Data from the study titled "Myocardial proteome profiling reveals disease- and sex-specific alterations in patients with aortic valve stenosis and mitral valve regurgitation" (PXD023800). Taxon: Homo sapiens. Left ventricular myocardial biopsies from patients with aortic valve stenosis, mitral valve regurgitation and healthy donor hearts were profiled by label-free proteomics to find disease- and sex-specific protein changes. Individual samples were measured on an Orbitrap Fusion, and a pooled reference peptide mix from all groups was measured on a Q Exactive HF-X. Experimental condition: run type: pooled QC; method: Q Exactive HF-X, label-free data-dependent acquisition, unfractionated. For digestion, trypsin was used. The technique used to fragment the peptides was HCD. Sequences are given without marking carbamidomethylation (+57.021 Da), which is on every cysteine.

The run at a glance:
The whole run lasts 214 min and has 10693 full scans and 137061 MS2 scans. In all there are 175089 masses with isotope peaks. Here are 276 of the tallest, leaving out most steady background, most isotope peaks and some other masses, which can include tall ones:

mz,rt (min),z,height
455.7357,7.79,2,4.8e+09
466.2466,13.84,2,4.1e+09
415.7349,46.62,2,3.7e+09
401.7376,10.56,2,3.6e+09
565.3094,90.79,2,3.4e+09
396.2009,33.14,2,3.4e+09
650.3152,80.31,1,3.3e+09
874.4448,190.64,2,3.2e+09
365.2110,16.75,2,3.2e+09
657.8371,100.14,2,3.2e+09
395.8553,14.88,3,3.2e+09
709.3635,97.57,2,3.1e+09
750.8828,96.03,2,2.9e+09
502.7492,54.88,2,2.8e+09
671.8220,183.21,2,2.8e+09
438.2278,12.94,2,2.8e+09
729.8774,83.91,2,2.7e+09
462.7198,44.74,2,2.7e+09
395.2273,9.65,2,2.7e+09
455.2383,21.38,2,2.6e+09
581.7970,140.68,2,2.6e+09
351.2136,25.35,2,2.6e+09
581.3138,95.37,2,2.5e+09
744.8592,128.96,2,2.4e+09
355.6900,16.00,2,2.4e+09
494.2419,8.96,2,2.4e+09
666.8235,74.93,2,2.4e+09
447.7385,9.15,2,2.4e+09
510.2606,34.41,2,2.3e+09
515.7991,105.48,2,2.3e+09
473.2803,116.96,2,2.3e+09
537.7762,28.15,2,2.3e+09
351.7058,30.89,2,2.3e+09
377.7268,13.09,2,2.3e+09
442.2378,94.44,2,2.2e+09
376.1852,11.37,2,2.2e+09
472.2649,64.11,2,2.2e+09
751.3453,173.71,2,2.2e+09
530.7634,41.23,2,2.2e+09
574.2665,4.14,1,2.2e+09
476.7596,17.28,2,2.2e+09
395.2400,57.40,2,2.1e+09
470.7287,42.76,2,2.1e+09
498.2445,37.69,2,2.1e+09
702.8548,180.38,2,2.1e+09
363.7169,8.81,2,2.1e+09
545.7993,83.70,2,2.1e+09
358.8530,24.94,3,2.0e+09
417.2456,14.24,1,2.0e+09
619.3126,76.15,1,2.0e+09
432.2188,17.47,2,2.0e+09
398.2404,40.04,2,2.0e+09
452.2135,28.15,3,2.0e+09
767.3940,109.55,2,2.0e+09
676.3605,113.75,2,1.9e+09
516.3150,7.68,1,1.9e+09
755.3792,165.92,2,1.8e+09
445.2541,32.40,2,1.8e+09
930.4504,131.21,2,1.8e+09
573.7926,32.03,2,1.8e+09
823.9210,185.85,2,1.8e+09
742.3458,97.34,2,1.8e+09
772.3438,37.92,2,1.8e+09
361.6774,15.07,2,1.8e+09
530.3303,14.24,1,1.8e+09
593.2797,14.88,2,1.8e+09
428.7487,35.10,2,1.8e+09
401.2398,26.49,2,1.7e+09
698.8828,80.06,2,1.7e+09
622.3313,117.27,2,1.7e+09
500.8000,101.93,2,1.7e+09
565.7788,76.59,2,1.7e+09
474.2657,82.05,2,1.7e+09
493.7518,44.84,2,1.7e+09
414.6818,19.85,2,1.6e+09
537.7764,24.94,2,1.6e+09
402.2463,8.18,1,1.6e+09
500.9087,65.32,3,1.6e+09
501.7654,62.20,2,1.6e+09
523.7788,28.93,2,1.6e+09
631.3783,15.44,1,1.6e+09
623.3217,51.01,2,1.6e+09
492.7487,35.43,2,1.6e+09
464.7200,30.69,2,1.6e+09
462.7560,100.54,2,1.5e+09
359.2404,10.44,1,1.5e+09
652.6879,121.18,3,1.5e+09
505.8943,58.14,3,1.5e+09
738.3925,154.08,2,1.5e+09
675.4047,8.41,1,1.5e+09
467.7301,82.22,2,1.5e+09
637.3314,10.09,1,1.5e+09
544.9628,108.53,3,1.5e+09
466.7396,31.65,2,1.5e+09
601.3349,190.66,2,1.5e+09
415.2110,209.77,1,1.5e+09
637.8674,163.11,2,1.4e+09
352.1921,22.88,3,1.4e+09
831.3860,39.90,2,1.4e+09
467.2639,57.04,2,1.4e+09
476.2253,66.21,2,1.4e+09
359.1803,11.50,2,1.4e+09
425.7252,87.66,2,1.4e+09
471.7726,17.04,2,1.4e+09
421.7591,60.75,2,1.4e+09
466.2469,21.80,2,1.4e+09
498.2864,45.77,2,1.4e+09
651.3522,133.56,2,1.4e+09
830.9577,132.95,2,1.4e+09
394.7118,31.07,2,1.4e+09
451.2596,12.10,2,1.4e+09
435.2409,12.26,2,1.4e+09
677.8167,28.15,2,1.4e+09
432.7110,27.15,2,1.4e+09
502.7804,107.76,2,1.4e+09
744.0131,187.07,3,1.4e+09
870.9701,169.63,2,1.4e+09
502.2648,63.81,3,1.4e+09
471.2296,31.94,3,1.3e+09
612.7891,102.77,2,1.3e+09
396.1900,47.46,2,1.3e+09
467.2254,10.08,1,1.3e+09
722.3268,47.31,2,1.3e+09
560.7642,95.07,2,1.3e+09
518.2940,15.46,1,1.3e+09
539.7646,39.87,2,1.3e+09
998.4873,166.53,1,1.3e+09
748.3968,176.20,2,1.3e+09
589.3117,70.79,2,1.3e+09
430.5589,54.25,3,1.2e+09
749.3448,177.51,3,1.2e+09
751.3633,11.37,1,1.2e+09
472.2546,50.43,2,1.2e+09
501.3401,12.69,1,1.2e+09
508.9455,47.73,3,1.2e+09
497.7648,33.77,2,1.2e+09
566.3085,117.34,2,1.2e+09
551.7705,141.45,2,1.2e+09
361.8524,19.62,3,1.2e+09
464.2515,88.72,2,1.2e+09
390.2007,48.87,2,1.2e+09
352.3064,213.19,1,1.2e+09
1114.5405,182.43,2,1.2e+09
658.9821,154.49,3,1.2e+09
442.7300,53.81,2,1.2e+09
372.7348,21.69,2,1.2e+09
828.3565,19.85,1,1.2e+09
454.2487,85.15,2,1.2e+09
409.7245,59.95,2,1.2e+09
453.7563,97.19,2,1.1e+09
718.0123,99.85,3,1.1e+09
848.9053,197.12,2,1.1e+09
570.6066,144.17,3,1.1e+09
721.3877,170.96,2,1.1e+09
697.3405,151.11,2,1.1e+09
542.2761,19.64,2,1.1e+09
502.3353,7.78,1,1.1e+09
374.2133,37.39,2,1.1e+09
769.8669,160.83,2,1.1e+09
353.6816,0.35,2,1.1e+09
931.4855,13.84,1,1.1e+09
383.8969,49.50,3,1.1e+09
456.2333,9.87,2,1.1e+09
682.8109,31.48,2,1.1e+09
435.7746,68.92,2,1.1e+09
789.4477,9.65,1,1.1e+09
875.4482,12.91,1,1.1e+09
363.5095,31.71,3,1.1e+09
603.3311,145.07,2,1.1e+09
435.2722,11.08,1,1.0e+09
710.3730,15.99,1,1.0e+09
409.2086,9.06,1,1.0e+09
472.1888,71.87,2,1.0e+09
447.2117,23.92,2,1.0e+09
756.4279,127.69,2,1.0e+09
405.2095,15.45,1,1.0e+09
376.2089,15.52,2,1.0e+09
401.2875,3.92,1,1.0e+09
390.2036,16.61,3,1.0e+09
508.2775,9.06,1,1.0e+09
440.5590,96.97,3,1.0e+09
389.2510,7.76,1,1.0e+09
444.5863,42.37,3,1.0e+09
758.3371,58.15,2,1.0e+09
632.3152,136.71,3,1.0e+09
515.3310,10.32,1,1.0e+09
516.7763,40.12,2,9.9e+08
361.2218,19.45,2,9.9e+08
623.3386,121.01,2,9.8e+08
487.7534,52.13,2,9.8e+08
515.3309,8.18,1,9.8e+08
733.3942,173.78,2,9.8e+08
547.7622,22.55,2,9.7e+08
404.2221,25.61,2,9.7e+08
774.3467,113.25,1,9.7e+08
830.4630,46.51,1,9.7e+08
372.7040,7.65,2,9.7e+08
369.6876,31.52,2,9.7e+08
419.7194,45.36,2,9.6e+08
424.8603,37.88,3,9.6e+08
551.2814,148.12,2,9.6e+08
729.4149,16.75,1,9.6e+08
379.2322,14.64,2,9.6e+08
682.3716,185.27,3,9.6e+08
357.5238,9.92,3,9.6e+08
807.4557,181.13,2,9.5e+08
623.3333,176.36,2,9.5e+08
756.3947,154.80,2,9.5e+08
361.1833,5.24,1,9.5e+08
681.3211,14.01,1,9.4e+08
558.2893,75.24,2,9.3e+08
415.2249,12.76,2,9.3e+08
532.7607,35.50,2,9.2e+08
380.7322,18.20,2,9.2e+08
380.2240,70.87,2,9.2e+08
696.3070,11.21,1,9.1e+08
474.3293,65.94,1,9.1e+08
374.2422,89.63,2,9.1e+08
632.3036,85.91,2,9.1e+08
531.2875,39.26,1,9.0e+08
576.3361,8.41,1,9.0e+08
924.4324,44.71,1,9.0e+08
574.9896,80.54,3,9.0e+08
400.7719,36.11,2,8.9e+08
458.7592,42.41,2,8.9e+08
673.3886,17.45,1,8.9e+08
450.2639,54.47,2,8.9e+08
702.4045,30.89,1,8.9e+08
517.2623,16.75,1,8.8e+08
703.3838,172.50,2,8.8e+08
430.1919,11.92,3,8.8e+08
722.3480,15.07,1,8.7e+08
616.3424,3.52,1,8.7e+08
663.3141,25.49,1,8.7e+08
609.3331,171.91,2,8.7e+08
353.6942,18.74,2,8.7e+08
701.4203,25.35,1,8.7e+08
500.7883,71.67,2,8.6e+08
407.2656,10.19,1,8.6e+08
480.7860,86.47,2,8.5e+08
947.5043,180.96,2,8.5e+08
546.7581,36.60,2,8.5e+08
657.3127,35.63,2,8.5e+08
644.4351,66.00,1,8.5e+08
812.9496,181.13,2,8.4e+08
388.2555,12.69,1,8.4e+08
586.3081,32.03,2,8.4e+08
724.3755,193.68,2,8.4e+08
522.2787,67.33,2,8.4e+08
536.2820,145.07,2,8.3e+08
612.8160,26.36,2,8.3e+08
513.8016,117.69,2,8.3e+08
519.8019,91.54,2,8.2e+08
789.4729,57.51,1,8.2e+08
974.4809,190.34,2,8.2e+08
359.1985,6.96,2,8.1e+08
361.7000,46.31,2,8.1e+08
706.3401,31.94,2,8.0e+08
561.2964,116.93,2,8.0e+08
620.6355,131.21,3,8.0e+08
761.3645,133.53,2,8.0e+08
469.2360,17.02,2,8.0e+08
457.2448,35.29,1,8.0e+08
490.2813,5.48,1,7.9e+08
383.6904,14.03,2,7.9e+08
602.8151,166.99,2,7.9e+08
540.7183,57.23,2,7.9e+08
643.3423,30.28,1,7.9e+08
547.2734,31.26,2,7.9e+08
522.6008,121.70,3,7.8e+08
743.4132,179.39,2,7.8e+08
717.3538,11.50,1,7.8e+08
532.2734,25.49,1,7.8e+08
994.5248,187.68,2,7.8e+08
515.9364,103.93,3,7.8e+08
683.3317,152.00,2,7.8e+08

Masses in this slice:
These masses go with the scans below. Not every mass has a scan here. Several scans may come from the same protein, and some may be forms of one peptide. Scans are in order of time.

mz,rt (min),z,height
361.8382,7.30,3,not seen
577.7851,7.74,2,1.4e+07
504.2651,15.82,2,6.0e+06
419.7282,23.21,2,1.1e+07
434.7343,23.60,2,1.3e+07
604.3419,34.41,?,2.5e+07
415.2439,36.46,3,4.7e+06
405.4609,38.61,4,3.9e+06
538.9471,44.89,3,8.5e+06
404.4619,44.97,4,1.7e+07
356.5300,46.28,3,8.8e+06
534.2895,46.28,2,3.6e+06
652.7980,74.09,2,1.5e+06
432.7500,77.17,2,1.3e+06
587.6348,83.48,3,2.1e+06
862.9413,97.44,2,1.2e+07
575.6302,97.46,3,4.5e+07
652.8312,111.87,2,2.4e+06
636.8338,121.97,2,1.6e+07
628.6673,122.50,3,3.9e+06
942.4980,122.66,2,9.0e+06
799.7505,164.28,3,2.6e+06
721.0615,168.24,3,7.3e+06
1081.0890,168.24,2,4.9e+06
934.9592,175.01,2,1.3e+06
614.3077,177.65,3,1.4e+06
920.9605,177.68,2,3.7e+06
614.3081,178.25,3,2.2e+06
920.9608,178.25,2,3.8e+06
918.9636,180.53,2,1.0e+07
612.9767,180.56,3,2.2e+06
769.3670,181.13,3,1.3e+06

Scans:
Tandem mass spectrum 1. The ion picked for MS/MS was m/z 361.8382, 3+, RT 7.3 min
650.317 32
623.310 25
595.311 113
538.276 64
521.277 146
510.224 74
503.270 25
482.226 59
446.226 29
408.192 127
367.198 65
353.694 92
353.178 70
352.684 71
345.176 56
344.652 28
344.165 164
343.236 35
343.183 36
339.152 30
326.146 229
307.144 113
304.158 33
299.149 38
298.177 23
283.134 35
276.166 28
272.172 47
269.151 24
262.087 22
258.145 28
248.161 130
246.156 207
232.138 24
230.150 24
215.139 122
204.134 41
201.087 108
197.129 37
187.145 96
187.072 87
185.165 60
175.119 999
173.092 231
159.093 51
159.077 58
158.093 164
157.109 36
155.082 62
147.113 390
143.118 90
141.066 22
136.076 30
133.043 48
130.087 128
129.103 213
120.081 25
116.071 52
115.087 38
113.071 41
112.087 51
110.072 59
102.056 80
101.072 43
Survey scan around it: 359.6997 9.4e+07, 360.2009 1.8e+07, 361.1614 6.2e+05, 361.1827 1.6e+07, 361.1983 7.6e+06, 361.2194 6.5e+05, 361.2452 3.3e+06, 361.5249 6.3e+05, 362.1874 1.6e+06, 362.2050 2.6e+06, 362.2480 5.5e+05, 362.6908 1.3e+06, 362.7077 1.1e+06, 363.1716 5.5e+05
Putative IDs:
1) QEETLDYGK with an M+1 precursor (very low, 30%)
2) AVCNTPHER (very low, 10%)
3) anything else (low, 60%)
Ion assignments for the leading candidate: 101.07 (a1), 102.06 (immonium E), 129.10 (y1-H2O), 130.09 (y1-NH3), 136.08 (immonium Y), 147.11 (y1), 204.13 (y2), 367.20 (y3), 482.23 (y4), 595.31 (y5)

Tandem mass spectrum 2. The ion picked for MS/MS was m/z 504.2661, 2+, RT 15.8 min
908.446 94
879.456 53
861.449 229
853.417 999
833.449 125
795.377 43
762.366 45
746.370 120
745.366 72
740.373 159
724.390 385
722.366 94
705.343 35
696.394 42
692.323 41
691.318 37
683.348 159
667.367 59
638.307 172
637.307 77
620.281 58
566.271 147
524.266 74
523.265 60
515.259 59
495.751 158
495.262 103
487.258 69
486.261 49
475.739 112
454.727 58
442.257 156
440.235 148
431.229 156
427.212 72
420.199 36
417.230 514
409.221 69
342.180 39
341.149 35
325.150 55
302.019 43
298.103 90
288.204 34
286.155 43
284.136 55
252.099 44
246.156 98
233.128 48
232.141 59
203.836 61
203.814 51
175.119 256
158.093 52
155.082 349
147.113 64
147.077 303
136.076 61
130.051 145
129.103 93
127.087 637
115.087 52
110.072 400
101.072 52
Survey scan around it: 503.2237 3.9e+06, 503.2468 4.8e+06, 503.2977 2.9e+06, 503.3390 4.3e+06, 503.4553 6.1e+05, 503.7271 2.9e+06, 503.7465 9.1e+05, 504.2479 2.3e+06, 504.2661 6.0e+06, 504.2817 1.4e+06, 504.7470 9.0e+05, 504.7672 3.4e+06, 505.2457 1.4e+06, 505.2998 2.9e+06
Putative IDs:
1) VWRPGAGHQ (high, 90%)
From: Synaptopodin 2-like protein (SYNPO2L, Q9H987)
Ion assignments: 101.07 (immonium Q), 110.07 (immonium H), 130.05 (y1-NH3), 147.08 (y1), 284.14 (y2), 286.16 (b2), 420.20 (int PGAGH), 431.23 (b8 2+), 442.26 (b3), 454.73 (y8 2+), 495.26 (p-H2O 2+), 495.75 (p-NH3 2+), 566.27 (y6), 667.37 (b6), 696.39 (a7), 705.34 (y7-NH3), 722.37 (y7), 724.39 (b7), 833.45 (a8), 861.45 (b8), 908.45 (y8)

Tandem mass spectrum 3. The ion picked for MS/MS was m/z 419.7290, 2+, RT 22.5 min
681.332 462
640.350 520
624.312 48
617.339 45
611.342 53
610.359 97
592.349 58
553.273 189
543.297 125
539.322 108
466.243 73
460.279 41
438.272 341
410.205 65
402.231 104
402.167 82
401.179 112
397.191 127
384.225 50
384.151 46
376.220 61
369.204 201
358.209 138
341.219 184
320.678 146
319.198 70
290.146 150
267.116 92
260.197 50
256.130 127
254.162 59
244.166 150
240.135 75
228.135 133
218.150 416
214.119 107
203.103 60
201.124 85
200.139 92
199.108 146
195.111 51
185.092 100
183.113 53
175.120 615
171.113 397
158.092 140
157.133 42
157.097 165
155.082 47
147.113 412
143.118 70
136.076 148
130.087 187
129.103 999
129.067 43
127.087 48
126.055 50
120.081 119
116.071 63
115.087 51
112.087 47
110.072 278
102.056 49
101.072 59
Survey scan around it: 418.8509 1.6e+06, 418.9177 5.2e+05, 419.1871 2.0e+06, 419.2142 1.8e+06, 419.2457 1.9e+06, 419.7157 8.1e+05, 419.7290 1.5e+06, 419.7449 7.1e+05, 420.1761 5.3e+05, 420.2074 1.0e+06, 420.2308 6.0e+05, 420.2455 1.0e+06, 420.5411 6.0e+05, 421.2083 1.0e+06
Putative IDs:
1) TPPPMAPK (high, 95%)
From: Synaptopodin 2-like protein (SYNPO2L, Q9H987)
Ion assignments: 129.10 (y1-H2O), 130.09 (y1-NH3), 147.11 (y1), 171.11 (a2), 199.11 (b2), 244.17 (y2), 320.68 (y6 2+), 369.20 (y7 2+), 397.19 (int PPMA), 543.30 (y5), 640.35 (y6)

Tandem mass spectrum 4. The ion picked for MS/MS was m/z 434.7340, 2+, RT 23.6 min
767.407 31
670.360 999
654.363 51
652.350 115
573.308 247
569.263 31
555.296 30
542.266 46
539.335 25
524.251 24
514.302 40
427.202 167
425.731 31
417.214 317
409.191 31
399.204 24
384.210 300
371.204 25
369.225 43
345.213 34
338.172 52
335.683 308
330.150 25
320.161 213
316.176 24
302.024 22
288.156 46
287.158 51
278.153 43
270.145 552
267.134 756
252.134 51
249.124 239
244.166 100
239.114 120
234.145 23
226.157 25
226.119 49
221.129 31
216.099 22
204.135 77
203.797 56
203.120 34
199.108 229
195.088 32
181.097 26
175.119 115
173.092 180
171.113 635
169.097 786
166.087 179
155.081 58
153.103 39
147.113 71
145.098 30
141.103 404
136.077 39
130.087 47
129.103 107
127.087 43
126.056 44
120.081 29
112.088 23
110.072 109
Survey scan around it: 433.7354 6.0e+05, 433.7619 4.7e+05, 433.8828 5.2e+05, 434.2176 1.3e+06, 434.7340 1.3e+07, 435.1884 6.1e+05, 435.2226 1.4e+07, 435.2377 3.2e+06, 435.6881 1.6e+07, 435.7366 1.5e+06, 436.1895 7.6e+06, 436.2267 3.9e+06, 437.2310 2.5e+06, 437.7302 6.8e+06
Putative IDs:
1) TPPPMTPK (very high, 99%)
From: Synaptopodin 2-like protein (SYNPO2L, Q9H987)
Ion assignments: 129.10 (y1-H2O), 130.09 (y1-NH3), 147.11 (y1), 171.11 (a2), 181.10 (b2-H2O), 199.11 (b2), 226.16 (y2-H2O), 244.17 (y2), 278.15 (b3-H2O), 287.16 (y5 2+), 330.15 (int PMT), 335.68 (y6 2+), 345.21 (y3), 384.21 (y7 2+), 425.73 (p-H2O 2+), 427.20 (int PPMT), 524.25 (b5), 555.30 (y5-H2O), 573.31 (y5), 652.35 (y6-H2O), 670.36 (y6), 767.41 (y7)

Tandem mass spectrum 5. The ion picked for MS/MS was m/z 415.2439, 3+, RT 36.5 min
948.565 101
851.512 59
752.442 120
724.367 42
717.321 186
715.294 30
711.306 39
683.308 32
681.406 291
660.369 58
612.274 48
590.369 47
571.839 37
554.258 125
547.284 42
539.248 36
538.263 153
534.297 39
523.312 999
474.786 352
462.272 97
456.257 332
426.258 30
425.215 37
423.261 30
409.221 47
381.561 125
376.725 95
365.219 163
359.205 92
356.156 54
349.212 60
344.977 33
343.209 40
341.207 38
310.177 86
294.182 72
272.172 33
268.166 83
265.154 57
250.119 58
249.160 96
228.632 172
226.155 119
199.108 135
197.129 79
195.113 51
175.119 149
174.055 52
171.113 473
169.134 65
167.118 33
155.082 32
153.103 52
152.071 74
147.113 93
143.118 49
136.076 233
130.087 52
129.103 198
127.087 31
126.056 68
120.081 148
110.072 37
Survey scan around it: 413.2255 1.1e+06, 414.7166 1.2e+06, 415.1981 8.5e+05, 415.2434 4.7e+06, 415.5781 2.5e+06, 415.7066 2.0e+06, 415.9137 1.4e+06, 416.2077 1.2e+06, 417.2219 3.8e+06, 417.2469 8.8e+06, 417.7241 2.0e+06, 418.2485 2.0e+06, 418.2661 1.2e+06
Putative IDs:
1) TPPPVAPKPPSR (very high, 99%)
From: Synaptopodin 2-like protein (SYNPO2L, Q9H987)
Ion assignments: 167.12 (int PP-CO), 169.13 (int PV-CO), 171.11 (a2), 175.12 (y1), 195.11 (int PP), 197.13 (int PV), 199.11 (b2), 226.16 (int PK), 228.63 (y4 2+), 268.17 (a3), 294.18 (int PPV), 341.21 (y6 2+), 349.21 (y10 3+), 359.21 (y3), 365.22 (int PPVA), 376.73 (y7 2+), 381.56 (y11 3+), 426.26 (y8 2+), 456.26 (y4), 462.27 (int PPPVA), 474.79 (y9 2+), 523.31 (y10 2+), 571.84 (y11 2+), 590.37 (int PPVAPK), 660.37 (b7), 681.41 (y6), 752.44 (y7), 851.51 (y8), 948.57 (y9)

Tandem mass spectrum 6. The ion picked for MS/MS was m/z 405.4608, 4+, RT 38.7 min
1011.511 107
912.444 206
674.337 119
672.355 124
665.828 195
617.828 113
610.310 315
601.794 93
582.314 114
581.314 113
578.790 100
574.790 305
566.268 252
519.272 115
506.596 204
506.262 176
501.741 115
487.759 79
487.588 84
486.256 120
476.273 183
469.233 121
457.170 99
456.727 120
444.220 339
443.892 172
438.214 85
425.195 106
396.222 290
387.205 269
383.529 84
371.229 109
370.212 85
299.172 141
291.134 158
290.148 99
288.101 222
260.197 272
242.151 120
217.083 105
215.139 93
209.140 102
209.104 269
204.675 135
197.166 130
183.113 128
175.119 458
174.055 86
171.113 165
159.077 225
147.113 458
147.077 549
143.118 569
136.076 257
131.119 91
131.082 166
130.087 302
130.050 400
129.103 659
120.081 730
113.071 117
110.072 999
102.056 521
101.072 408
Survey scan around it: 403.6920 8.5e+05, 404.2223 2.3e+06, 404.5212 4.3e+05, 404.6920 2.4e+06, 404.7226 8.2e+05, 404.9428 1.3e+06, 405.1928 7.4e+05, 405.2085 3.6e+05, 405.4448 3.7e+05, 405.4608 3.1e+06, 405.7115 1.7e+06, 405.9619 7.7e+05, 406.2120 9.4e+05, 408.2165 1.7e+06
Putative IDs:
1) TGLQAHVW[Trp->Kynurenin]RPGAGHQ (high, 85%)
2) anything else (very low, 15%)
From: Synaptopodin 2-like protein (SYNPO2L, Q9H987)
Ion assignments: 101.07 (immonium Q), 110.07 (immonium H), 130.05 (y1-NH3), 131.08 (a2), 147.08 (y1), 159.08 (b2), 299.17 (int GLQ), 370.21 (int GLQA), 383.53 (y10 3+), 456.73 (y8 2+), 487.59 (y13 3+), 506.26 (y9 2+), 506.60 (y14 3+), 566.27 (y6), 574.79 (y10 2+), 601.79 (y11-NH3 2+), 610.31 (y11 2+), 665.83 (y12-NH3 2+), 674.34 (y12 2+), 912.44 (y8), 1011.51 (y9)

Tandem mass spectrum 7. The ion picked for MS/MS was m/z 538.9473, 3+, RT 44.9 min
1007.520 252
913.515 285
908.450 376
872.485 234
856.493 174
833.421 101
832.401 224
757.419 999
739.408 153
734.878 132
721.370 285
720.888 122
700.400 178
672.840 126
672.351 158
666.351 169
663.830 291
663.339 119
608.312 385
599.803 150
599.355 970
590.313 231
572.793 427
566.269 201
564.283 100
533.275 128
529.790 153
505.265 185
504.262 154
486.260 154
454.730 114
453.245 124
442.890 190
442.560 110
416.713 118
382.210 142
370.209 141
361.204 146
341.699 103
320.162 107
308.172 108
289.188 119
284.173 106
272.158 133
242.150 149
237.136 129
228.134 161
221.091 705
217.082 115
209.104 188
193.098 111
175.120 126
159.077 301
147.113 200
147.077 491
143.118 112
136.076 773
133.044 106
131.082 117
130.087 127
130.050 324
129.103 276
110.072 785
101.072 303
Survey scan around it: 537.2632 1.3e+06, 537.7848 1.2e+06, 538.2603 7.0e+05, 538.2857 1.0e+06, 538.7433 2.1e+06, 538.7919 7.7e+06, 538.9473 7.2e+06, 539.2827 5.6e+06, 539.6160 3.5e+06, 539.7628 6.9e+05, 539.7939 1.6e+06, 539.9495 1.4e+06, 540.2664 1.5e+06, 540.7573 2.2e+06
Against scan 6, this peptide measures about 3.99 Da lighter. Recurring here: scan 6's b2, y1 and y6. Moved by the same mass, divided by the ion's charge: scan 6's y8 to 908.45, y8 2+ to 454.73, y9 to 1007.52, y9 2+ to 504.26, y10 2+ to 572.79.
Putative IDs:
1) TGLQAHVWRPGAGHQ (very high, 99%)
From: Synaptopodin 2-like protein (SYNPO2L, Q9H987)
Ion assignments: 101.07 (immonium Q), 110.07 (immonium H), 130.05 (y1-NH3), 131.08 (a2), 147.08 (y1), 159.08 (b2), 272.16 (b3), 308.17 (int AHV), 370.21 (int GLQA), 382.21 (b4-H2O), 453.25 (b5-H2O), 454.73 (y8 2+), 486.26 (y13 3+), 504.26 (y9 2+), 505.27 (y14 3+), 533.28 (p-NH3 3+), 564.28 (y10-NH3 2+), 566.27 (y6), 572.79 (y10 2+), 590.31 (b6-H2O), 599.80 (y11-NH3 2+), 608.31 (b6), 663.83 (y12-NH3 2+), 666.35 (b13 2+), 672.35 (y12 2+), 734.88 (b14 2+), 908.45 (y8), 1007.52 (y9)
Likely also present: YGVGTPAAAAAK/2 at m/z 538.79, with 147.11 (y1), 221.09 (b2), 289.19 (y3), 320.16 (b3), 599.36 (y7), 700.40 (y8), 757.42 (y9), 856.49 (y10), 913.52 (y11)

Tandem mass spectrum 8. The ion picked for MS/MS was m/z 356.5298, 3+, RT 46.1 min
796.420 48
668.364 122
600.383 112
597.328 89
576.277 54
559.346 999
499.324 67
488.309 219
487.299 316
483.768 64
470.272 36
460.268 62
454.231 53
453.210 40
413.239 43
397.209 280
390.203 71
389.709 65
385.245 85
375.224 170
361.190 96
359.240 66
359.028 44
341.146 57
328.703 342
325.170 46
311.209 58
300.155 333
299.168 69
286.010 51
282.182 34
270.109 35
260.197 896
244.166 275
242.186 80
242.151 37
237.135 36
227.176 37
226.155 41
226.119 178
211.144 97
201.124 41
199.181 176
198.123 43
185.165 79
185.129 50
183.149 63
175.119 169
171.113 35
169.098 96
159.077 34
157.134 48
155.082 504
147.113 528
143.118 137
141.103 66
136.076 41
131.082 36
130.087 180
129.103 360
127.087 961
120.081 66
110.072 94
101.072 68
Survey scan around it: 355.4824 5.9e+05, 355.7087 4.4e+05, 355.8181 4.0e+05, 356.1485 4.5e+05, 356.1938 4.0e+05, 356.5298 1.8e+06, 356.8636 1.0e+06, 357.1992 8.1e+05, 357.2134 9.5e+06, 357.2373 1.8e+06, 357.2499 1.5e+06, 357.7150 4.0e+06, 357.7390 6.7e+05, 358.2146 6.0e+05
Compared with scan 7, this peptide measures about 547.25 Da lighter. Recurring here: scan 7's b2. Moved by the same mass, divided by the ion's charge: that scan's y9 to 460.27 (y3 here), y10 2+ to 299.17 (y4 2+ here).
Putative IDs:
1) TGLQAHVWR (high, 90%)
From: Synaptopodin 2-like protein (SYNPO2L, Q9H987)
Ion assignments: 101.07 (immonium Q), 110.07 (immonium H), 131.08 (a2), 159.08 (b2), 175.12 (y1), 244.17 (a3), 299.17 (y4 2+), 390.20 (y6-NH3 2+), 454.23 (b5-NH3), 460.27 (y3), 483.77 (y8 2+), 597.33 (y4), 668.36 (y5), 796.42 (y6)

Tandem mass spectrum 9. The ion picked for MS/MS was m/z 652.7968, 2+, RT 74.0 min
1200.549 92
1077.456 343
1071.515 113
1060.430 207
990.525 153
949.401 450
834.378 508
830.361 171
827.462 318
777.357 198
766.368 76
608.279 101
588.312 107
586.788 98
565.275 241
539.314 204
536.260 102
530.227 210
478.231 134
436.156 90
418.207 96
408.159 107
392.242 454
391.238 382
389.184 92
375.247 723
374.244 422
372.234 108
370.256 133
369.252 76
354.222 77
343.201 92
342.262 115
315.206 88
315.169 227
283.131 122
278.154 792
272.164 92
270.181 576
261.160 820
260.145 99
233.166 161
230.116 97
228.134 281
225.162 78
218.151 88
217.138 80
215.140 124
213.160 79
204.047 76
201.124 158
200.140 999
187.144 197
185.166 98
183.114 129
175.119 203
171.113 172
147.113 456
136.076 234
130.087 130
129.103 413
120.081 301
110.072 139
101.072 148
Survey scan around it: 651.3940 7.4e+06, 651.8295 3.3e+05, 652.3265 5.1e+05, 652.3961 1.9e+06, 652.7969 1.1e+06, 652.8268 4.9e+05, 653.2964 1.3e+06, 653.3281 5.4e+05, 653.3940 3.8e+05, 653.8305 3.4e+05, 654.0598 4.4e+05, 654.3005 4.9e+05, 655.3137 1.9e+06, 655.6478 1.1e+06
Putative IDs:
1) NIQDGPDFQDR (very high, 99%)
From: Thioredoxin, mitochondrial (TXN2, Q99757)
Ion assignments: 101.07 (immonium Q), 120.08 (immonium F), 175.12 (y1), 200.14 (a2), 228.13 (b2), 389.18 (y6 2+), 418.21 (y3), 530.23 (y9-H2O 2+), 565.28 (y4), 608.28 (b6-NH3), 777.36 (y6), 834.38 (y7), 949.40 (y8), 1060.43 (y9-NH3), 1077.46 (y9)

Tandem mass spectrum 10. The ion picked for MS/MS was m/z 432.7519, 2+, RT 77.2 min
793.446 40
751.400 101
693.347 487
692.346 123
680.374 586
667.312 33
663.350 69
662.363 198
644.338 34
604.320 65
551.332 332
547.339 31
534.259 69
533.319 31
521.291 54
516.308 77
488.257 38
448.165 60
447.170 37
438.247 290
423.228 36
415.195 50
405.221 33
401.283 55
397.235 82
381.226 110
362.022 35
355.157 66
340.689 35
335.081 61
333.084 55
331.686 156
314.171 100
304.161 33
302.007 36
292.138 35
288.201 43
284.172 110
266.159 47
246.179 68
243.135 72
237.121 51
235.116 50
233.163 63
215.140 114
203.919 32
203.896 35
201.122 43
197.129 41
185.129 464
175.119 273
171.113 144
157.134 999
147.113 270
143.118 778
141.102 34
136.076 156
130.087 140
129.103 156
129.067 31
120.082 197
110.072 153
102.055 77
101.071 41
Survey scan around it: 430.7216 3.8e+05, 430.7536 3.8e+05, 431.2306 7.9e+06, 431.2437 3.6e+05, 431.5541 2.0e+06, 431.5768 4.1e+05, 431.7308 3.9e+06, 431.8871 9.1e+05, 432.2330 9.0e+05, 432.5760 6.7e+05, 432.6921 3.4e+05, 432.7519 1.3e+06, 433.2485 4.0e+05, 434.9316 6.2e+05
Putative IDs:
1) ALELGPHK (very high, 99%)
From: L-xylulose reductase (DCXR, Q7Z4W1)
Ion assignments: 102.06 (immonium E), 110.07 (immonium H), 129.10 (y1-H2O), 130.09 (y1-NH3), 143.12 (int LG-CO), 147.11 (y1), 157.13 (a2), 171.11 (int LG), 185.13 (b2), 215.14 (int LE-CO), 243.14 (int LE), 284.17 (y2), 292.14 (int GPH), 314.17 (b3), 331.69 (y6-H2O 2+), 340.69 (y6 2+), 381.23 (y3), 397.24 (y7 2+), 438.25 (y4), 551.33 (y5), 662.36 (y6-H2O), 663.35 (y6-NH3), 680.37 (y6)

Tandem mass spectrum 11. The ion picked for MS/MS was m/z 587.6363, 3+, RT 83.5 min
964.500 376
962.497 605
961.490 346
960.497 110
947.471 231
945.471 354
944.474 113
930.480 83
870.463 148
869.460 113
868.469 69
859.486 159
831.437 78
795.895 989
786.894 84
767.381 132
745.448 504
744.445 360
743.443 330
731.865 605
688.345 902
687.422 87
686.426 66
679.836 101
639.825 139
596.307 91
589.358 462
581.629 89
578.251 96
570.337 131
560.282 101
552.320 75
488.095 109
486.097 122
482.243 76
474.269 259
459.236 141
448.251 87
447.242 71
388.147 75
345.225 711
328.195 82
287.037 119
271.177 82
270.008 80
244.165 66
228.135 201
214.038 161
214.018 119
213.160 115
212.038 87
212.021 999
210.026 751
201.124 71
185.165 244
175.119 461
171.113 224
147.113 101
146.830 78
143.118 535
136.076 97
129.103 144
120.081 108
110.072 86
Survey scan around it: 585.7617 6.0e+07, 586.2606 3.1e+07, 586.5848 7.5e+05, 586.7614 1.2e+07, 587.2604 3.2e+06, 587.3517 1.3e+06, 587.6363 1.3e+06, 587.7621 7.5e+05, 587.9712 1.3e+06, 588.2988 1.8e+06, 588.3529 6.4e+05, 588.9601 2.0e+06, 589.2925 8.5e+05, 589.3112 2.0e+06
Putative IDs:
1) GLGASPSSCGFQVAR[Methyl]PR (very low, 35%)
2) anything else (moderate, 65%)
From: Synaptopodin 2-like protein (SYNPO2L, Q9H987), if the peptide is right
Ion assignments: 120.08 (immonium F), 143.12 (a2), 171.11 (b2), 175.12 (y1), 228.14 (b3), 581.63 (p-H2O 3+), 596.31 (y10 2+), 639.83 (y11 2+), 679.84 (y12-NH3 2+), 688.35 (y12 2+), 731.87 (y13 2+), 767.38 (y14 2+), 786.89 (y15-H2O 2+), 795.90 (y15 2+)

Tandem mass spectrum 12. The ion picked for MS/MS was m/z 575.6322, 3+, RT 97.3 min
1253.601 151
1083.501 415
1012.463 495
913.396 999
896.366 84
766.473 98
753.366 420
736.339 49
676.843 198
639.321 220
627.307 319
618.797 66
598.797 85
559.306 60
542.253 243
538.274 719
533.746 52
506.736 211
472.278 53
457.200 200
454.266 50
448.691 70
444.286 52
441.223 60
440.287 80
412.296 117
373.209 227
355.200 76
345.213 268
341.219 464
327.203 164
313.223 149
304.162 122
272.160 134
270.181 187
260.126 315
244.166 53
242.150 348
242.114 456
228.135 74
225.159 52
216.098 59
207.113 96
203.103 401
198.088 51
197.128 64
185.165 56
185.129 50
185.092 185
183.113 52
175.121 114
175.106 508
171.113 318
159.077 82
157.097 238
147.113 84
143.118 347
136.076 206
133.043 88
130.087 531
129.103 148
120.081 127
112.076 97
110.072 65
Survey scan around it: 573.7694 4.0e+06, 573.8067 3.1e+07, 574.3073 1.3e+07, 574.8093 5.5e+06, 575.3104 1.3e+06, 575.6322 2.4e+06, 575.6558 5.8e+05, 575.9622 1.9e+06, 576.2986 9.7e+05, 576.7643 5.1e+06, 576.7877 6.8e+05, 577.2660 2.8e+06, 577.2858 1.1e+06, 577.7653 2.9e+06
Putative IDs:
1) TTGLVGLAVCNTPHER (very high, 99%)
From: NADH dehydrogenase [ubiquinone] 1 alpha subcomplex subunit 5 (NDUFA5, Q16718)
Ion assignments: 110.07 (immonium H), 129.10 (int VG-CO), 133.04 (immonium C(cam)), 143.12 (int GL-CO), 157.10 (int VG), 159.08 (int TG), 171.11 (int GL), 175.11 (a2), 175.12 (y1), 185.09 (b2-H2O), 185.13 (int LA), 198.09 (int NT-H2O), 203.10 (b2), 216.10 (int NT), 242.11 (b3-H2O), 242.15 (int GLA), 260.13 (b3), 270.18 (int GLV), 272.16 (int TGL), 304.16 (y2), 327.20 (int GLVG), 341.22 (int VGLA), 345.21 (a4), 355.20 (b4-H2O), 373.21 (b4), 441.22 (y3), 448.69 (y7-NH3 2+), 454.27 (b5-H2O), 457.20 (y7 2+), 472.28 (b5), 506.74 (y8 2+), 533.75 (y9-NH3 2+), 538.27 (y4), 542.25 (y9 2+), 598.80 (y10 2+), 618.80 (y11-NH3 2+), 627.31 (y11 2+), 639.32 (y5), 676.84 (y12 2+), 736.34 (y6-NH3), 753.37 (y6), 896.37 (y7-NH3), 913.40 (y7), 1012.46 (y8), 1083.50 (y9), 1253.60 (y11)

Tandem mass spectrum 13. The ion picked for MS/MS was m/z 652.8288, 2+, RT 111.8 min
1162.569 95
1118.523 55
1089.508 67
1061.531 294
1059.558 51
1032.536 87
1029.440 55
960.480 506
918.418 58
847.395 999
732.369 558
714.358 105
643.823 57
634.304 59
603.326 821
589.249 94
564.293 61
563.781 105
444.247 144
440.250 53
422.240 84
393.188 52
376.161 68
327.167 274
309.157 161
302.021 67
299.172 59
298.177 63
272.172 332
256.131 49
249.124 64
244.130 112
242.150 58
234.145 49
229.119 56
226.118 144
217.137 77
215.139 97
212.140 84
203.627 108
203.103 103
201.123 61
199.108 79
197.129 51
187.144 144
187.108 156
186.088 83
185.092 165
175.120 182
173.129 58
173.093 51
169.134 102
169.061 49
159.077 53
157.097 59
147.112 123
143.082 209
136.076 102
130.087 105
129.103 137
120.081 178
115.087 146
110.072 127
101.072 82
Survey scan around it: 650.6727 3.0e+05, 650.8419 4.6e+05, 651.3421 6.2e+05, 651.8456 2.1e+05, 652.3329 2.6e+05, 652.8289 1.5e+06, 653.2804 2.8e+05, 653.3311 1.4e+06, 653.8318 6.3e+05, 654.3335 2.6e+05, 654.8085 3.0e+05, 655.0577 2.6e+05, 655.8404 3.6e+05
Putative IDs:
1) AATTLDEPIW[Dioxidation]R (high, 90%)
From: Synaptopodin 2-like protein (SYNPO2L, Q9H987)
Ion assignments: 115.09 (a2), 143.08 (b2), 173.09 (int AT), 175.12 (y1), 185.09 (int TT-H2O), 187.14 (int TL-CO), 197.13 (int TL-H2O), 201.12 (int LD-CO), 203.10 (int TT), 215.14 (int TL), 226.12 (b3-H2O), 229.12 (int LD), 244.13 (b3), 327.17 (b4-H2O), 376.16 (y2-NH3), 393.19 (y2), 440.25 (b5-H2O), 603.33 (y4), 643.82 (p-H2O 2+), 714.36 (y5-H2O), 732.37 (y5), 847.40 (y6), 960.48 (y7), 1061.53 (y8), 1162.57 (y9)

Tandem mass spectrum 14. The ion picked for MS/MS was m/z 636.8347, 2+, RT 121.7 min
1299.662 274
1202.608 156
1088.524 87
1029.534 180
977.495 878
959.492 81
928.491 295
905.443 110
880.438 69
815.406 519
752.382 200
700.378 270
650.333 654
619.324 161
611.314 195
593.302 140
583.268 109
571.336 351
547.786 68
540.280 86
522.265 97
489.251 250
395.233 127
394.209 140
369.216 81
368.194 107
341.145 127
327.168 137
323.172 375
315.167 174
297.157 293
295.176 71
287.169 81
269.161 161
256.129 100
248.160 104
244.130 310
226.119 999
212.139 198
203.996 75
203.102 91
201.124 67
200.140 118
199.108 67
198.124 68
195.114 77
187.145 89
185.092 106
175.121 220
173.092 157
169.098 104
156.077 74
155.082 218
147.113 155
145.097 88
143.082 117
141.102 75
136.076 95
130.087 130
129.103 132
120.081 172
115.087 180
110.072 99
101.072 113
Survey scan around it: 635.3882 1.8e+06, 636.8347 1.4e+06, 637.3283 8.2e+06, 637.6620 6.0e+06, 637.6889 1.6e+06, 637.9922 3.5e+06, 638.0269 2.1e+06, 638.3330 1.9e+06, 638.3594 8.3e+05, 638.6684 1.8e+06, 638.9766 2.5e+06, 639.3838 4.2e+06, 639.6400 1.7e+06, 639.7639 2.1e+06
Relative to scan 13, this peptide measures about 31.99 Da lighter. The peaks in common include scan 13's b2, b3 and y1. Moved by the same mass: scan 13's y4 to 571.34, y5 to 700.38, y6 to 815.41, y7 to 928.49, y8 to 1029.53.
Putative IDs:
1) AATTLDEPIWR (very high, 99%)
From: Synaptopodin 2-like protein (SYNPO2L, Q9H987)
Ion assignments: 115.09 (a2), 143.08 (b2), 175.12 (y1), 226.12 (b3-H2O), 244.13 (b3), 327.17 (b4-H2O), 571.34 (y4), 700.38 (y5), 815.41 (y6), 928.49 (y7), 1029.53 (y8)
Likely also present: ATAAPAGAPPQPQDLEFTK/3 at m/z 637.33, with 147.11 (y1), 173.09 (b2), 248.16 (y2), 315.17 (b4), 395.23 (y3), 540.28 (b7), 611.31 (b8), 752.38 (y6), 880.44 (y7), 977.50 (y8), 1202.61 (y10), 1299.66 (y11)

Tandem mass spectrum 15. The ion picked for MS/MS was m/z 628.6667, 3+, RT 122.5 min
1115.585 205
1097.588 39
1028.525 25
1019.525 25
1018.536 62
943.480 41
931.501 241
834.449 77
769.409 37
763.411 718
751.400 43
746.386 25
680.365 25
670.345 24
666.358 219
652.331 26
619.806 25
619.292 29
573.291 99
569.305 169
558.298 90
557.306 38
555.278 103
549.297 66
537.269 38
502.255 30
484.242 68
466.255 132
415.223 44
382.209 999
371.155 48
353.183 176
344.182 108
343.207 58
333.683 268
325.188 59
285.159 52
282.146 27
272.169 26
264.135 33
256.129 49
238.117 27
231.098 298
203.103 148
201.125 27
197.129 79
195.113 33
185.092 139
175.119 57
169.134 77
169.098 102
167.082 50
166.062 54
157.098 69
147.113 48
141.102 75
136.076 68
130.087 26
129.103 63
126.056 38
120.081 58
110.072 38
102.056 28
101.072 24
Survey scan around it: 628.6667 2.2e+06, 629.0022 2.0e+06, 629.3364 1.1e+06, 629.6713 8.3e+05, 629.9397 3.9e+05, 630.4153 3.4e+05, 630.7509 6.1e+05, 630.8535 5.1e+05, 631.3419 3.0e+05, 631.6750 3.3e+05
Putative IDs:
1) TELASAPVPSPAPPPEAPR (very high, 99%)
From: Synaptopodin 2-like protein (SYNPO2L, Q9H987)
Ion assignments: 102.06 (immonium E), 141.10 (int AP-CO), 157.10 (int PS-CO), 167.08 (int PS-H2O), 169.10 (int AP), 169.13 (int PV-CO), 175.12 (y1), 185.09 (int PS), 195.11 (int PP), 197.13 (int PV), 203.10 (a2), 231.10 (b2), 238.12 (int SAP-H2O), 256.13 (int SAP), 264.14 (int PSP-H2O), 272.17 (y2), 282.15 (int PSP), 285.16 (y5 2+), 333.68 (y6 2+), 343.21 (y3), 344.18 (b3), 353.18 (int PSPA), 382.21 (y7 2+), 415.22 (b4), 466.26 (y9 2+), 484.24 (b5-H2O), 502.26 (b5), 549.30 (y11-H2O 2+), 555.28 (b6-H2O), 558.30 (y11 2+), 569.31 (y5), 573.29 (b6), 652.33 (b7-H2O), 666.36 (y6), 670.35 (b7), 746.39 (y7-NH3), 751.40 (b8-H2O), 763.41 (y7), 769.41 (b8), 834.45 (y8), 931.50 (y9), 1018.54 (y10), 1097.59 (y11-H2O), 1115.59 (y11)

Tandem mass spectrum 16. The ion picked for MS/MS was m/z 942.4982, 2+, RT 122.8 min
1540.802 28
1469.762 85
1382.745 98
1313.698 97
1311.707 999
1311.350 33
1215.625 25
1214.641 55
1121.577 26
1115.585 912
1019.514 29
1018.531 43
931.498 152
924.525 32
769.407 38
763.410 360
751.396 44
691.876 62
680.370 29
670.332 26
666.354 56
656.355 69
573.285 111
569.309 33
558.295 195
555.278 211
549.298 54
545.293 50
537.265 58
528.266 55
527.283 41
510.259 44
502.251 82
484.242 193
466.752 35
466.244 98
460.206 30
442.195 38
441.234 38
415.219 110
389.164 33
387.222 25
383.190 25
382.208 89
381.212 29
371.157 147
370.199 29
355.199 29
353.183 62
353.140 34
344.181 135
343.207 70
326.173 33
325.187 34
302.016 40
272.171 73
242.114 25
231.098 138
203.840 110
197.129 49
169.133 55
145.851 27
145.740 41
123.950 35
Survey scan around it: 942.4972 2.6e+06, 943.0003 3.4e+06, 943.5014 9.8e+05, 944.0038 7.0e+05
The same neutral mass as scan 15, in a different charge state and at about the same time. Shared peaks include scan 15's y3, y5, y6, y7, y9, y10, y11 and y11 2+.
Putative IDs:
1) TELASAPVPSPAPPPEAPR (very high, 99%)
From: Synaptopodin 2-like protein (SYNPO2L, Q9H987)
Ion assignments: 169.13 (int PV-CO), 197.13 (int PV), 231.10 (b2), 272.17 (y2), 326.17 (b3-H2O), 343.21 (y3), 344.18 (b3), 353.18 (int PSPA), 355.20 (int SAPV), 381.21 (int PVPS), 387.22 (a4), 415.22 (b4), 484.24 (b5-H2O), 502.25 (b5), 545.29 (a6), 549.30 (y11-H2O 2+), 555.28 (b6-H2O), 558.30 (y11 2+), 569.31 (y5), 573.29 (b6), 656.36 (y13 2+), 666.35 (y6), 670.33 (b7), 691.88 (y14 2+), 751.40 (b8-H2O), 763.41 (y7), 769.41 (b8), 931.50 (y9), 1018.53 (y10), 1115.59 (y11), 1121.58 (b12), 1214.64 (y12), 1311.71 (y13), 1382.75 (y14), 1469.76 (y15), 1540.80 (y16)

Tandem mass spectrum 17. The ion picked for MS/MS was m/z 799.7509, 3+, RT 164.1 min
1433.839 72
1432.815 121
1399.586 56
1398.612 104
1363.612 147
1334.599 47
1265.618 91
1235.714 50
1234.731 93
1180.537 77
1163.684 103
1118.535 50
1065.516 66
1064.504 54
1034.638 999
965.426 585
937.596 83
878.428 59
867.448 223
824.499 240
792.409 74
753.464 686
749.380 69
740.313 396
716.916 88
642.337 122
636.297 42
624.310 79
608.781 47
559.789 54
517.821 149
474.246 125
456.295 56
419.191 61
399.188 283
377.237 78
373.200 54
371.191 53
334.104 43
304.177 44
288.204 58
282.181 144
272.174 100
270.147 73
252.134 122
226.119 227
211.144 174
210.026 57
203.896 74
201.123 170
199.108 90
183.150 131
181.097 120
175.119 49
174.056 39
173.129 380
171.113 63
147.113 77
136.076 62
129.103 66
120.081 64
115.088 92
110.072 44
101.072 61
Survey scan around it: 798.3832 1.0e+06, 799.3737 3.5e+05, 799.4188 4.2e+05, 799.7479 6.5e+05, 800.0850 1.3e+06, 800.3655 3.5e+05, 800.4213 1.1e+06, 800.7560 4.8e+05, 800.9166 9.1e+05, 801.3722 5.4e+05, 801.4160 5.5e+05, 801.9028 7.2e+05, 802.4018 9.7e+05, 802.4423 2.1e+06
Putative IDs:
1) RFS[Phospho]TPAPQPTAEPLAPTVLAPR (low, 50%)
2) RFST[Phospho]PAPQPTAEPLAPTVLAPR (low, 45%)
From: Synaptopodin 2-like protein (SYNPO2L, Q9H987)
Ion assignments for the leading candidate: 101.07 (immonium Q), 120.08 (immonium F), 171.11 (int TP-CO), 173.13 (int TV-CO), 175.12 (y1), 181.10 (int TP-H2O), 183.15 (int PL-CO), 199.11 (int TP), 201.12 (int TV), 211.14 (int PL), 226.12 (int PQ), 252.13 (int TPA-H2O), 270.15 (int TPA), 272.17 (y2), 282.18 (int PLA), 304.18 (b2), 373.20 (b3-H3PO4), 377.24 (y7 2+), 399.19 (int PTAE), 419.19 (b7 2+), 456.30 (y4), 474.25 (b4-H3PO4), 517.82 (y10 2+), 608.78 (b11-H2O 2+), 642.34 (b6-H3PO4), 716.92 (y14 2+), 740.31 (b6), 753.46 (y7), 824.50 (y8), 867.45 (b8-H3PO4), 937.60 (y9), 965.43 (b8), 1034.64 (y10), 1163.68 (y11), 1234.73 (y12), 1265.62 (b12-H3PO4), 1363.61 (b12), 1432.82 (y14)

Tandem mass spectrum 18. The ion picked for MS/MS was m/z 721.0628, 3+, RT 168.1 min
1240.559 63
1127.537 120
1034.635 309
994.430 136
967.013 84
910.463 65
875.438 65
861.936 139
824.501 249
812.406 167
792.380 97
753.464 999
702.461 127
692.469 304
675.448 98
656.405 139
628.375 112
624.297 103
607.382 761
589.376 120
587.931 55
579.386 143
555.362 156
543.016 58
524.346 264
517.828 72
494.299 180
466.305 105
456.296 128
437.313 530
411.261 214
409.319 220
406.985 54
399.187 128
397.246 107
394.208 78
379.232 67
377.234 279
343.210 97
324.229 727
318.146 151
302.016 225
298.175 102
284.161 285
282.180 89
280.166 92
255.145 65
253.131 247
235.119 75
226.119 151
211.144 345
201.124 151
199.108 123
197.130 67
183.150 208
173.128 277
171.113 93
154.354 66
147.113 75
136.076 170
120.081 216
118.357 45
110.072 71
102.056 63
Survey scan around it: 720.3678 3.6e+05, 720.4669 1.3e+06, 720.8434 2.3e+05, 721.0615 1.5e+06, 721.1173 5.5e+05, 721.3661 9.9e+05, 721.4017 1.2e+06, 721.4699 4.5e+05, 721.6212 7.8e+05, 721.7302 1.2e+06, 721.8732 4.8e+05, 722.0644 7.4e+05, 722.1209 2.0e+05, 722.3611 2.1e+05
Putative IDs:
1) FSTPAPQPTAEPLAPTVLAPR (high, 90%)
From: Synaptopodin 2-like protein (SYNPO2L, Q9H987)
Ion assignments: 102.06 (immonium E), 120.08 (immonium F), 255.15 (y2-NH3), 280.17 (int PTV-H2O), 282.18 (int PLA), 298.18 (int PTV), 318.15 (b3-H2O), 343.21 (y3), 377.23 (y7 2+), 379.23 (int PLAP), 394.21 (int PAPQ), 399.19 (int PTAE), 411.26 (int PTVL), 456.30 (y4), 517.83 (y10 2+), 555.36 (y5), 624.30 (int PQPTAE), 656.41 (y6), 753.46 (y7), 824.50 (y8), 1034.64 (y10), 1127.54 (b11)

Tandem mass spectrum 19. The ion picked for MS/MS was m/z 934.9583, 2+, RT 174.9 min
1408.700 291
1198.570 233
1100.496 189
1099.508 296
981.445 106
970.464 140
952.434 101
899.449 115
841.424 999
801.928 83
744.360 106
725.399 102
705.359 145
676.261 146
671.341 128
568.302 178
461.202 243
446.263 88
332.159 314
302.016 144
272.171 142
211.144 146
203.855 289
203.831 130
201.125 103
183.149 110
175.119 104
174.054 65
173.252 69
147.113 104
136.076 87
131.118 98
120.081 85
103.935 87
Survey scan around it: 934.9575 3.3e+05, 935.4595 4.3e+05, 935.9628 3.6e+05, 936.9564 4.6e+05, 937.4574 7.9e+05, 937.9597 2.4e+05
Putative IDs:
1) LW[Dioxidation]EPLVEEPPADQWK (high, 90%)
From: NADH dehydrogenase [ubiquinone] 1 alpha subcomplex subunit 5 (NDUFA5, Q16718)
Ion assignments: 147.11 (y1), 183.15 (int PL-CO), 211.14 (int PL), 332.16 (b2), 461.20 (b3), 671.34 (b5), 744.36 (y6), 841.42 (y7), 899.45 (b7), 952.43 (y8-H2O), 970.46 (y8), 1099.51 (y9), 1198.57 (y10), 1408.70 (y12)

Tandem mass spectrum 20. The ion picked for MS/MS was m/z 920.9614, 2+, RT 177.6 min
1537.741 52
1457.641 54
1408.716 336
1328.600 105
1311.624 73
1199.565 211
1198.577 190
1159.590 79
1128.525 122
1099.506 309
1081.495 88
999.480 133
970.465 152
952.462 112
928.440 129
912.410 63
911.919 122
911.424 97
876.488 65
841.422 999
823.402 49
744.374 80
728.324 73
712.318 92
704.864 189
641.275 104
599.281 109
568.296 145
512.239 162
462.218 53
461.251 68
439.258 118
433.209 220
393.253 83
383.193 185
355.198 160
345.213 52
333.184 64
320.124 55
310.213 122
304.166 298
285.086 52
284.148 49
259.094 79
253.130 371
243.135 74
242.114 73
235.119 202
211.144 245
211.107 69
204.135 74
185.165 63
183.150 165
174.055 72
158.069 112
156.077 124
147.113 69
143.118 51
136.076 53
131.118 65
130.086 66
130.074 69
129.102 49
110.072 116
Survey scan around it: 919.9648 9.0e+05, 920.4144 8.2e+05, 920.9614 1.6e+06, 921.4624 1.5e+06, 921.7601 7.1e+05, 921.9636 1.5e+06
Relative to scan 19, the neutral mass is about 27.99 Da lighter. Recurring here: scan 19's y1, y6, y7, y8, y9, y10 and y12. Shifted by that mass: scan 19's b2 to 304.17, b3 to 433.21.
Putative IDs:
1) LW[Trp->Kynurenin]EPLVEEPPADQWK (high, 90%)
From: NADH dehydrogenase [ubiquinone] 1 alpha subcomplex subunit 5 (NDUFA5, Q16718)
Ion assignments: 129.10 (y1-H2O), 130.09 (y1-NH3), 147.11 (y1), 304.17 (b2), 310.21 (int PLV), 433.21 (b3), 439.26 (int EPLV), 461.25 (y3), 568.30 (int PLVEE), 704.86 (y12 2+), 744.37 (y6), 841.42 (y7), 952.46 (y8-H2O), 970.47 (y8), 1081.50 (y9-H2O), 1099.51 (y9), 1198.58 (y10), 1408.72 (y12)

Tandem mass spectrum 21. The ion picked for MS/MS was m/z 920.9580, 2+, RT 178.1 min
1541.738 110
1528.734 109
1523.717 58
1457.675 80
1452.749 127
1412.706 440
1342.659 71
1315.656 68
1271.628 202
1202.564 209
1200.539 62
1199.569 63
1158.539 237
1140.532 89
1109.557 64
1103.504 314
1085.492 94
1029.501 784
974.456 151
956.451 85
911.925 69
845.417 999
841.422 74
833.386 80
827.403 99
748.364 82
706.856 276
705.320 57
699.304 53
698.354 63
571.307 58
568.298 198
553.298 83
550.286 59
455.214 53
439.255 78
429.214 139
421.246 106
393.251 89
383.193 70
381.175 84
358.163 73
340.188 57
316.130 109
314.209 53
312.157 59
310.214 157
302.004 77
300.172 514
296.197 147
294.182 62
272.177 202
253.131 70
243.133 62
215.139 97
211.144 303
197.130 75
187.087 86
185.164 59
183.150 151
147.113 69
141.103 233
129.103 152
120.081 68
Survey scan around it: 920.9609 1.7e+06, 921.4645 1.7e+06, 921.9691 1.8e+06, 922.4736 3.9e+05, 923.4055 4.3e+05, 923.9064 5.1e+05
Putative IDs:
1) LWEPLVEEPPADQW[Trp->Kynurenin]K (high, 85%)
2) anything else (very low, 15%)
From: NADH dehydrogenase [ubiquinone] 1 alpha subcomplex subunit 5 (NDUFA5, Q16718)
Ion assignments: 129.10 (y1-H2O), 147.11 (y1), 183.15 (int PL-CO), 211.14 (int PL), 272.18 (a2), 300.17 (b2), 310.21 (int PLV), 316.13 (int WE), 340.19 (int EPL), 358.16 (int VEE), 381.18 (int PPAD), 429.21 (b3), 439.26 (int EPLV), 455.21 (int VEEP), 568.30 (int PLVEE), 706.86 (y12 2+), 748.36 (y6), 827.40 (y7-H2O), 845.42 (y7), 956.45 (y8-H2O), 974.46 (y8), 1085.49 (y9-H2O), 1103.50 (y9), 1202.56 (y10), 1315.66 (y11), 1412.71 (y12), 1541.74 (y13)

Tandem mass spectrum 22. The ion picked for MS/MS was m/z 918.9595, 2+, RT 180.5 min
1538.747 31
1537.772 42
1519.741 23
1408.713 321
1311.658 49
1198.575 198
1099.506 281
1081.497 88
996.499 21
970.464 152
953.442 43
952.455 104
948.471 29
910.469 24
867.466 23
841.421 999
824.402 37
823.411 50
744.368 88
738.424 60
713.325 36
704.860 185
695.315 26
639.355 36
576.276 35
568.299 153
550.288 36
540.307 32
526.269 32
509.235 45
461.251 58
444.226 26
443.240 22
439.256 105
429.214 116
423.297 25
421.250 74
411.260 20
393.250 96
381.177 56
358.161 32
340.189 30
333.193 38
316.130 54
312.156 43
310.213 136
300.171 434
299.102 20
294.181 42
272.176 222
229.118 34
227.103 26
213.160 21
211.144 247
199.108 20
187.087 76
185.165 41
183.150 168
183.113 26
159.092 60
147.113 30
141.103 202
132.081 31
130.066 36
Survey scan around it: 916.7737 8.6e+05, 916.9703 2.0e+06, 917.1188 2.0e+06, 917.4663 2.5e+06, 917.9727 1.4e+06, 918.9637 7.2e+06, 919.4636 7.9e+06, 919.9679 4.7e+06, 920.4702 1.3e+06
Against scan 21, this peptide measures about 4.00 Da lighter. The peaks in common include scan 21's b2, b3 and y1. Shifted by that mass: scan 21's y6 to 744.37, y7 to 841.42, y8 to 970.46, y9 to 1099.51, y10 to 1198.58.
Putative IDs:
1) LWEPLVEEPPADQWK (very high, 99%)
From: NADH dehydrogenase [ubiquinone] 1 alpha subcomplex subunit 5 (NDUFA5, Q16718)
Ion assignments: 147.11 (y1), 159.09 (immonium W), 183.15 (int PL-CO), 185.17 (int LV-CO), 199.11 (int EP-CO), 211.14 (int PL), 213.16 (int LV), 227.10 (int EP), 229.12 (int VE), 272.18 (a2), 300.17 (b2), 310.21 (int PLV), 316.13 (int WE), 333.19 (y2), 340.19 (int EPL), 358.16 (int VEE), 381.18 (int PPAD), 429.21 (b3), 439.26 (int EPLV), 443.24 (y3-H2O), 444.23 (y3-NH3), 461.25 (y3), 509.24 (int PPADQ), 526.27 (b4), 568.30 (int PLVEE), 576.28 (y4), 639.36 (b5), 695.32 (int PPADQW), 704.86 (y12 2+), 738.42 (b6), 744.37 (y6), 823.41 (y7-H2O), 824.40 (y7-NH3), 841.42 (y7), 867.47 (b7), 952.46 (y8-H2O), 953.44 (y8-NH3), 970.46 (y8), 996.50 (b8), 1081.50 (y9-H2O), 1099.51 (y9), 1198.58 (y10), 1311.66 (y11), 1408.71 (y12), 1519.74 (y13-H2O)

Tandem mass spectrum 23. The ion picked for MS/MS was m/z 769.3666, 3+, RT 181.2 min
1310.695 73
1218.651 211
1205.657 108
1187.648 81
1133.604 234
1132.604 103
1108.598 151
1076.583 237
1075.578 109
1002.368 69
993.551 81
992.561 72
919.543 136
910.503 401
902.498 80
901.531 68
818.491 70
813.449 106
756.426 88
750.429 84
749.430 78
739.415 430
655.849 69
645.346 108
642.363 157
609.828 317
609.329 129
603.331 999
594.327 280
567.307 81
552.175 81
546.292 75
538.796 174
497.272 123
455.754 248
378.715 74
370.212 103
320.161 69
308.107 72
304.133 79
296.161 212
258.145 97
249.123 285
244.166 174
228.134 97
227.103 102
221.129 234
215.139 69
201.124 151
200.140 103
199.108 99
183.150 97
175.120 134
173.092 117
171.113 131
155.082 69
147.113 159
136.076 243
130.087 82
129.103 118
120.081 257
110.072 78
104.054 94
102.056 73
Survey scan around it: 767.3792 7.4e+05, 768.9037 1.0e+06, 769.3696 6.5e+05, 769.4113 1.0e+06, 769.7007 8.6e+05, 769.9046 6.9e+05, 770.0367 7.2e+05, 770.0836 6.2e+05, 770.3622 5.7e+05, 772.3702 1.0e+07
Putative IDs:
1) TAMFCFDEVPPTPGPIASGSPK (very high, 99%)
From: Synaptopodin 2-like protein (SYNPO2L, Q9H987)
Ion assignments: 102.06 (immonium E), 104.05 (immonium M), 120.08 (immonium F), 129.10 (y1-H2O), 130.09 (y1-NH3), 147.11 (y1), 155.08 (b2-H2O), 171.11 (int PT-CO), 173.09 (b2), 199.11 (int PT), 244.17 (y2), 296.16 (int PPT), 304.13 (b3), 308.11 (int FC), 370.21 (y4-H2O), 378.72 (y8 2+), 455.75 (y10 2+), 497.27 (y11-H2O 2+), 546.29 (y6), 552.18 (int CFDE), 594.33 (y13-H2O 2+), 603.33 (y13 2+), 756.43 (y8), 813.45 (y9), 910.50 (y10), 1002.37 (b8), 1108.60 (y12), 1187.65 (y13-H2O), 1205.66 (y13)
Likely also present: ALAHLQALTPSMGLYPPPGFPK/3 at m/z 769.41, with 642.36 (y6), 739.42 (y7), 818.49 (b8), 919.54 (b9)

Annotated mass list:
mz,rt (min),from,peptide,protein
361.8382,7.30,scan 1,QEETLDYGK with an M+1 precursor (only a guess),-
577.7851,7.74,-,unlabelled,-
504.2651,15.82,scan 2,VWRPGAGHQ,SYNPO2L
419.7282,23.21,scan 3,TPPPMAPK,SYNPO2L
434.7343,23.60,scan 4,TPPPMTPK,SYNPO2L
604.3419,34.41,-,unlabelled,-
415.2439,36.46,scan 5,TPPPVAPKPPSR,SYNPO2L
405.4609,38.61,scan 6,TGLQAHVW[Trp->Kynurenin]RPGAGHQ,SYNPO2L
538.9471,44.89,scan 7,TGLQAHVWRPGAGHQ,SYNPO2L
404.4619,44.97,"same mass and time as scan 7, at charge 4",TGLQAHVWRPGAGHQ,SYNPO2L
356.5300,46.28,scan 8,TGLQAHVWR,SYNPO2L
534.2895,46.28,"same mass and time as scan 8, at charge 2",TGLQAHVWR,SYNPO2L
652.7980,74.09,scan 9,NIQDGPDFQDR,TXN2
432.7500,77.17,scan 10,ALELGPHK,DCXR
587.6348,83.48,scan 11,GLGASPSSCGFQVAR[Methyl]PR (only a guess),"SYNPO2L, if the peptide is right"
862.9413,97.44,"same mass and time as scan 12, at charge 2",TTGLVGLAVCNTPHER,NDUFA5
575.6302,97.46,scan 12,TTGLVGLAVCNTPHER,NDUFA5
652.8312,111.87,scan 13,AATTLDEPIW[Dioxidation]R,SYNPO2L
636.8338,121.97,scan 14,AATTLDEPIWR,SYNPO2L
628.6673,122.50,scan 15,TELASAPVPSPAPPPEAPR,SYNPO2L
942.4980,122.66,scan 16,TELASAPVPSPAPPPEAPR,SYNPO2L
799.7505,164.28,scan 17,RFS[Phospho]TPAPQPTAEPLAPTVLAPR (site uncertain),SYNPO2L
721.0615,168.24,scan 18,FSTPAPQPTAEPLAPTVLAPR,SYNPO2L
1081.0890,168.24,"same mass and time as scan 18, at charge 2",FSTPAPQPTAEPLAPTVLAPR,SYNPO2L
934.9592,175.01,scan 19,LW[Dioxidation]EPLVEEPPADQWK,NDUFA5
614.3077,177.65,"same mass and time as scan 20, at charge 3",LW[Trp->Kynurenin]EPLVEEPPADQWK,NDUFA5
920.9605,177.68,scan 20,LW[Trp->Kynurenin]EPLVEEPPADQWK,NDUFA5
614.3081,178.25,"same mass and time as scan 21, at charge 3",LWEPLVEEPPADQW[Trp->Kynurenin]K,NDUFA5
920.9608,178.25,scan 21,LWEPLVEEPPADQW[Trp->Kynurenin]K,NDUFA5
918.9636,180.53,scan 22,LWEPLVEEPPADQWK,NDUFA5
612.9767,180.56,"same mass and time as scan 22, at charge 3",LWEPLVEEPPADQWK,NDUFA5
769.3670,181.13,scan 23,TAMFCFDEVPPTPGPIASGSPK,SYNPO2L

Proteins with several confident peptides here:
- Scans 2, 3, 4, 5, 6, 7, 8, 13, 14, 15, 16, 17, 18 and 23: 11 peptides of Synaptopodin 2-like protein (SYNPO2L, Q9H987). These scans cover residues 705-732, 859-880, 889-940 and 963-977 of its 977 residues. Scan 11 may belong here too.
- Scans 12, 19, 20, 21 and 22: 2 peptides of NADH dehydrogenase [ubiquinone] 1 alpha subcomplex subunit 5 (NDUFA5, Q16718). These scans cover residues 8-23 and 99-113 of its 116 residues.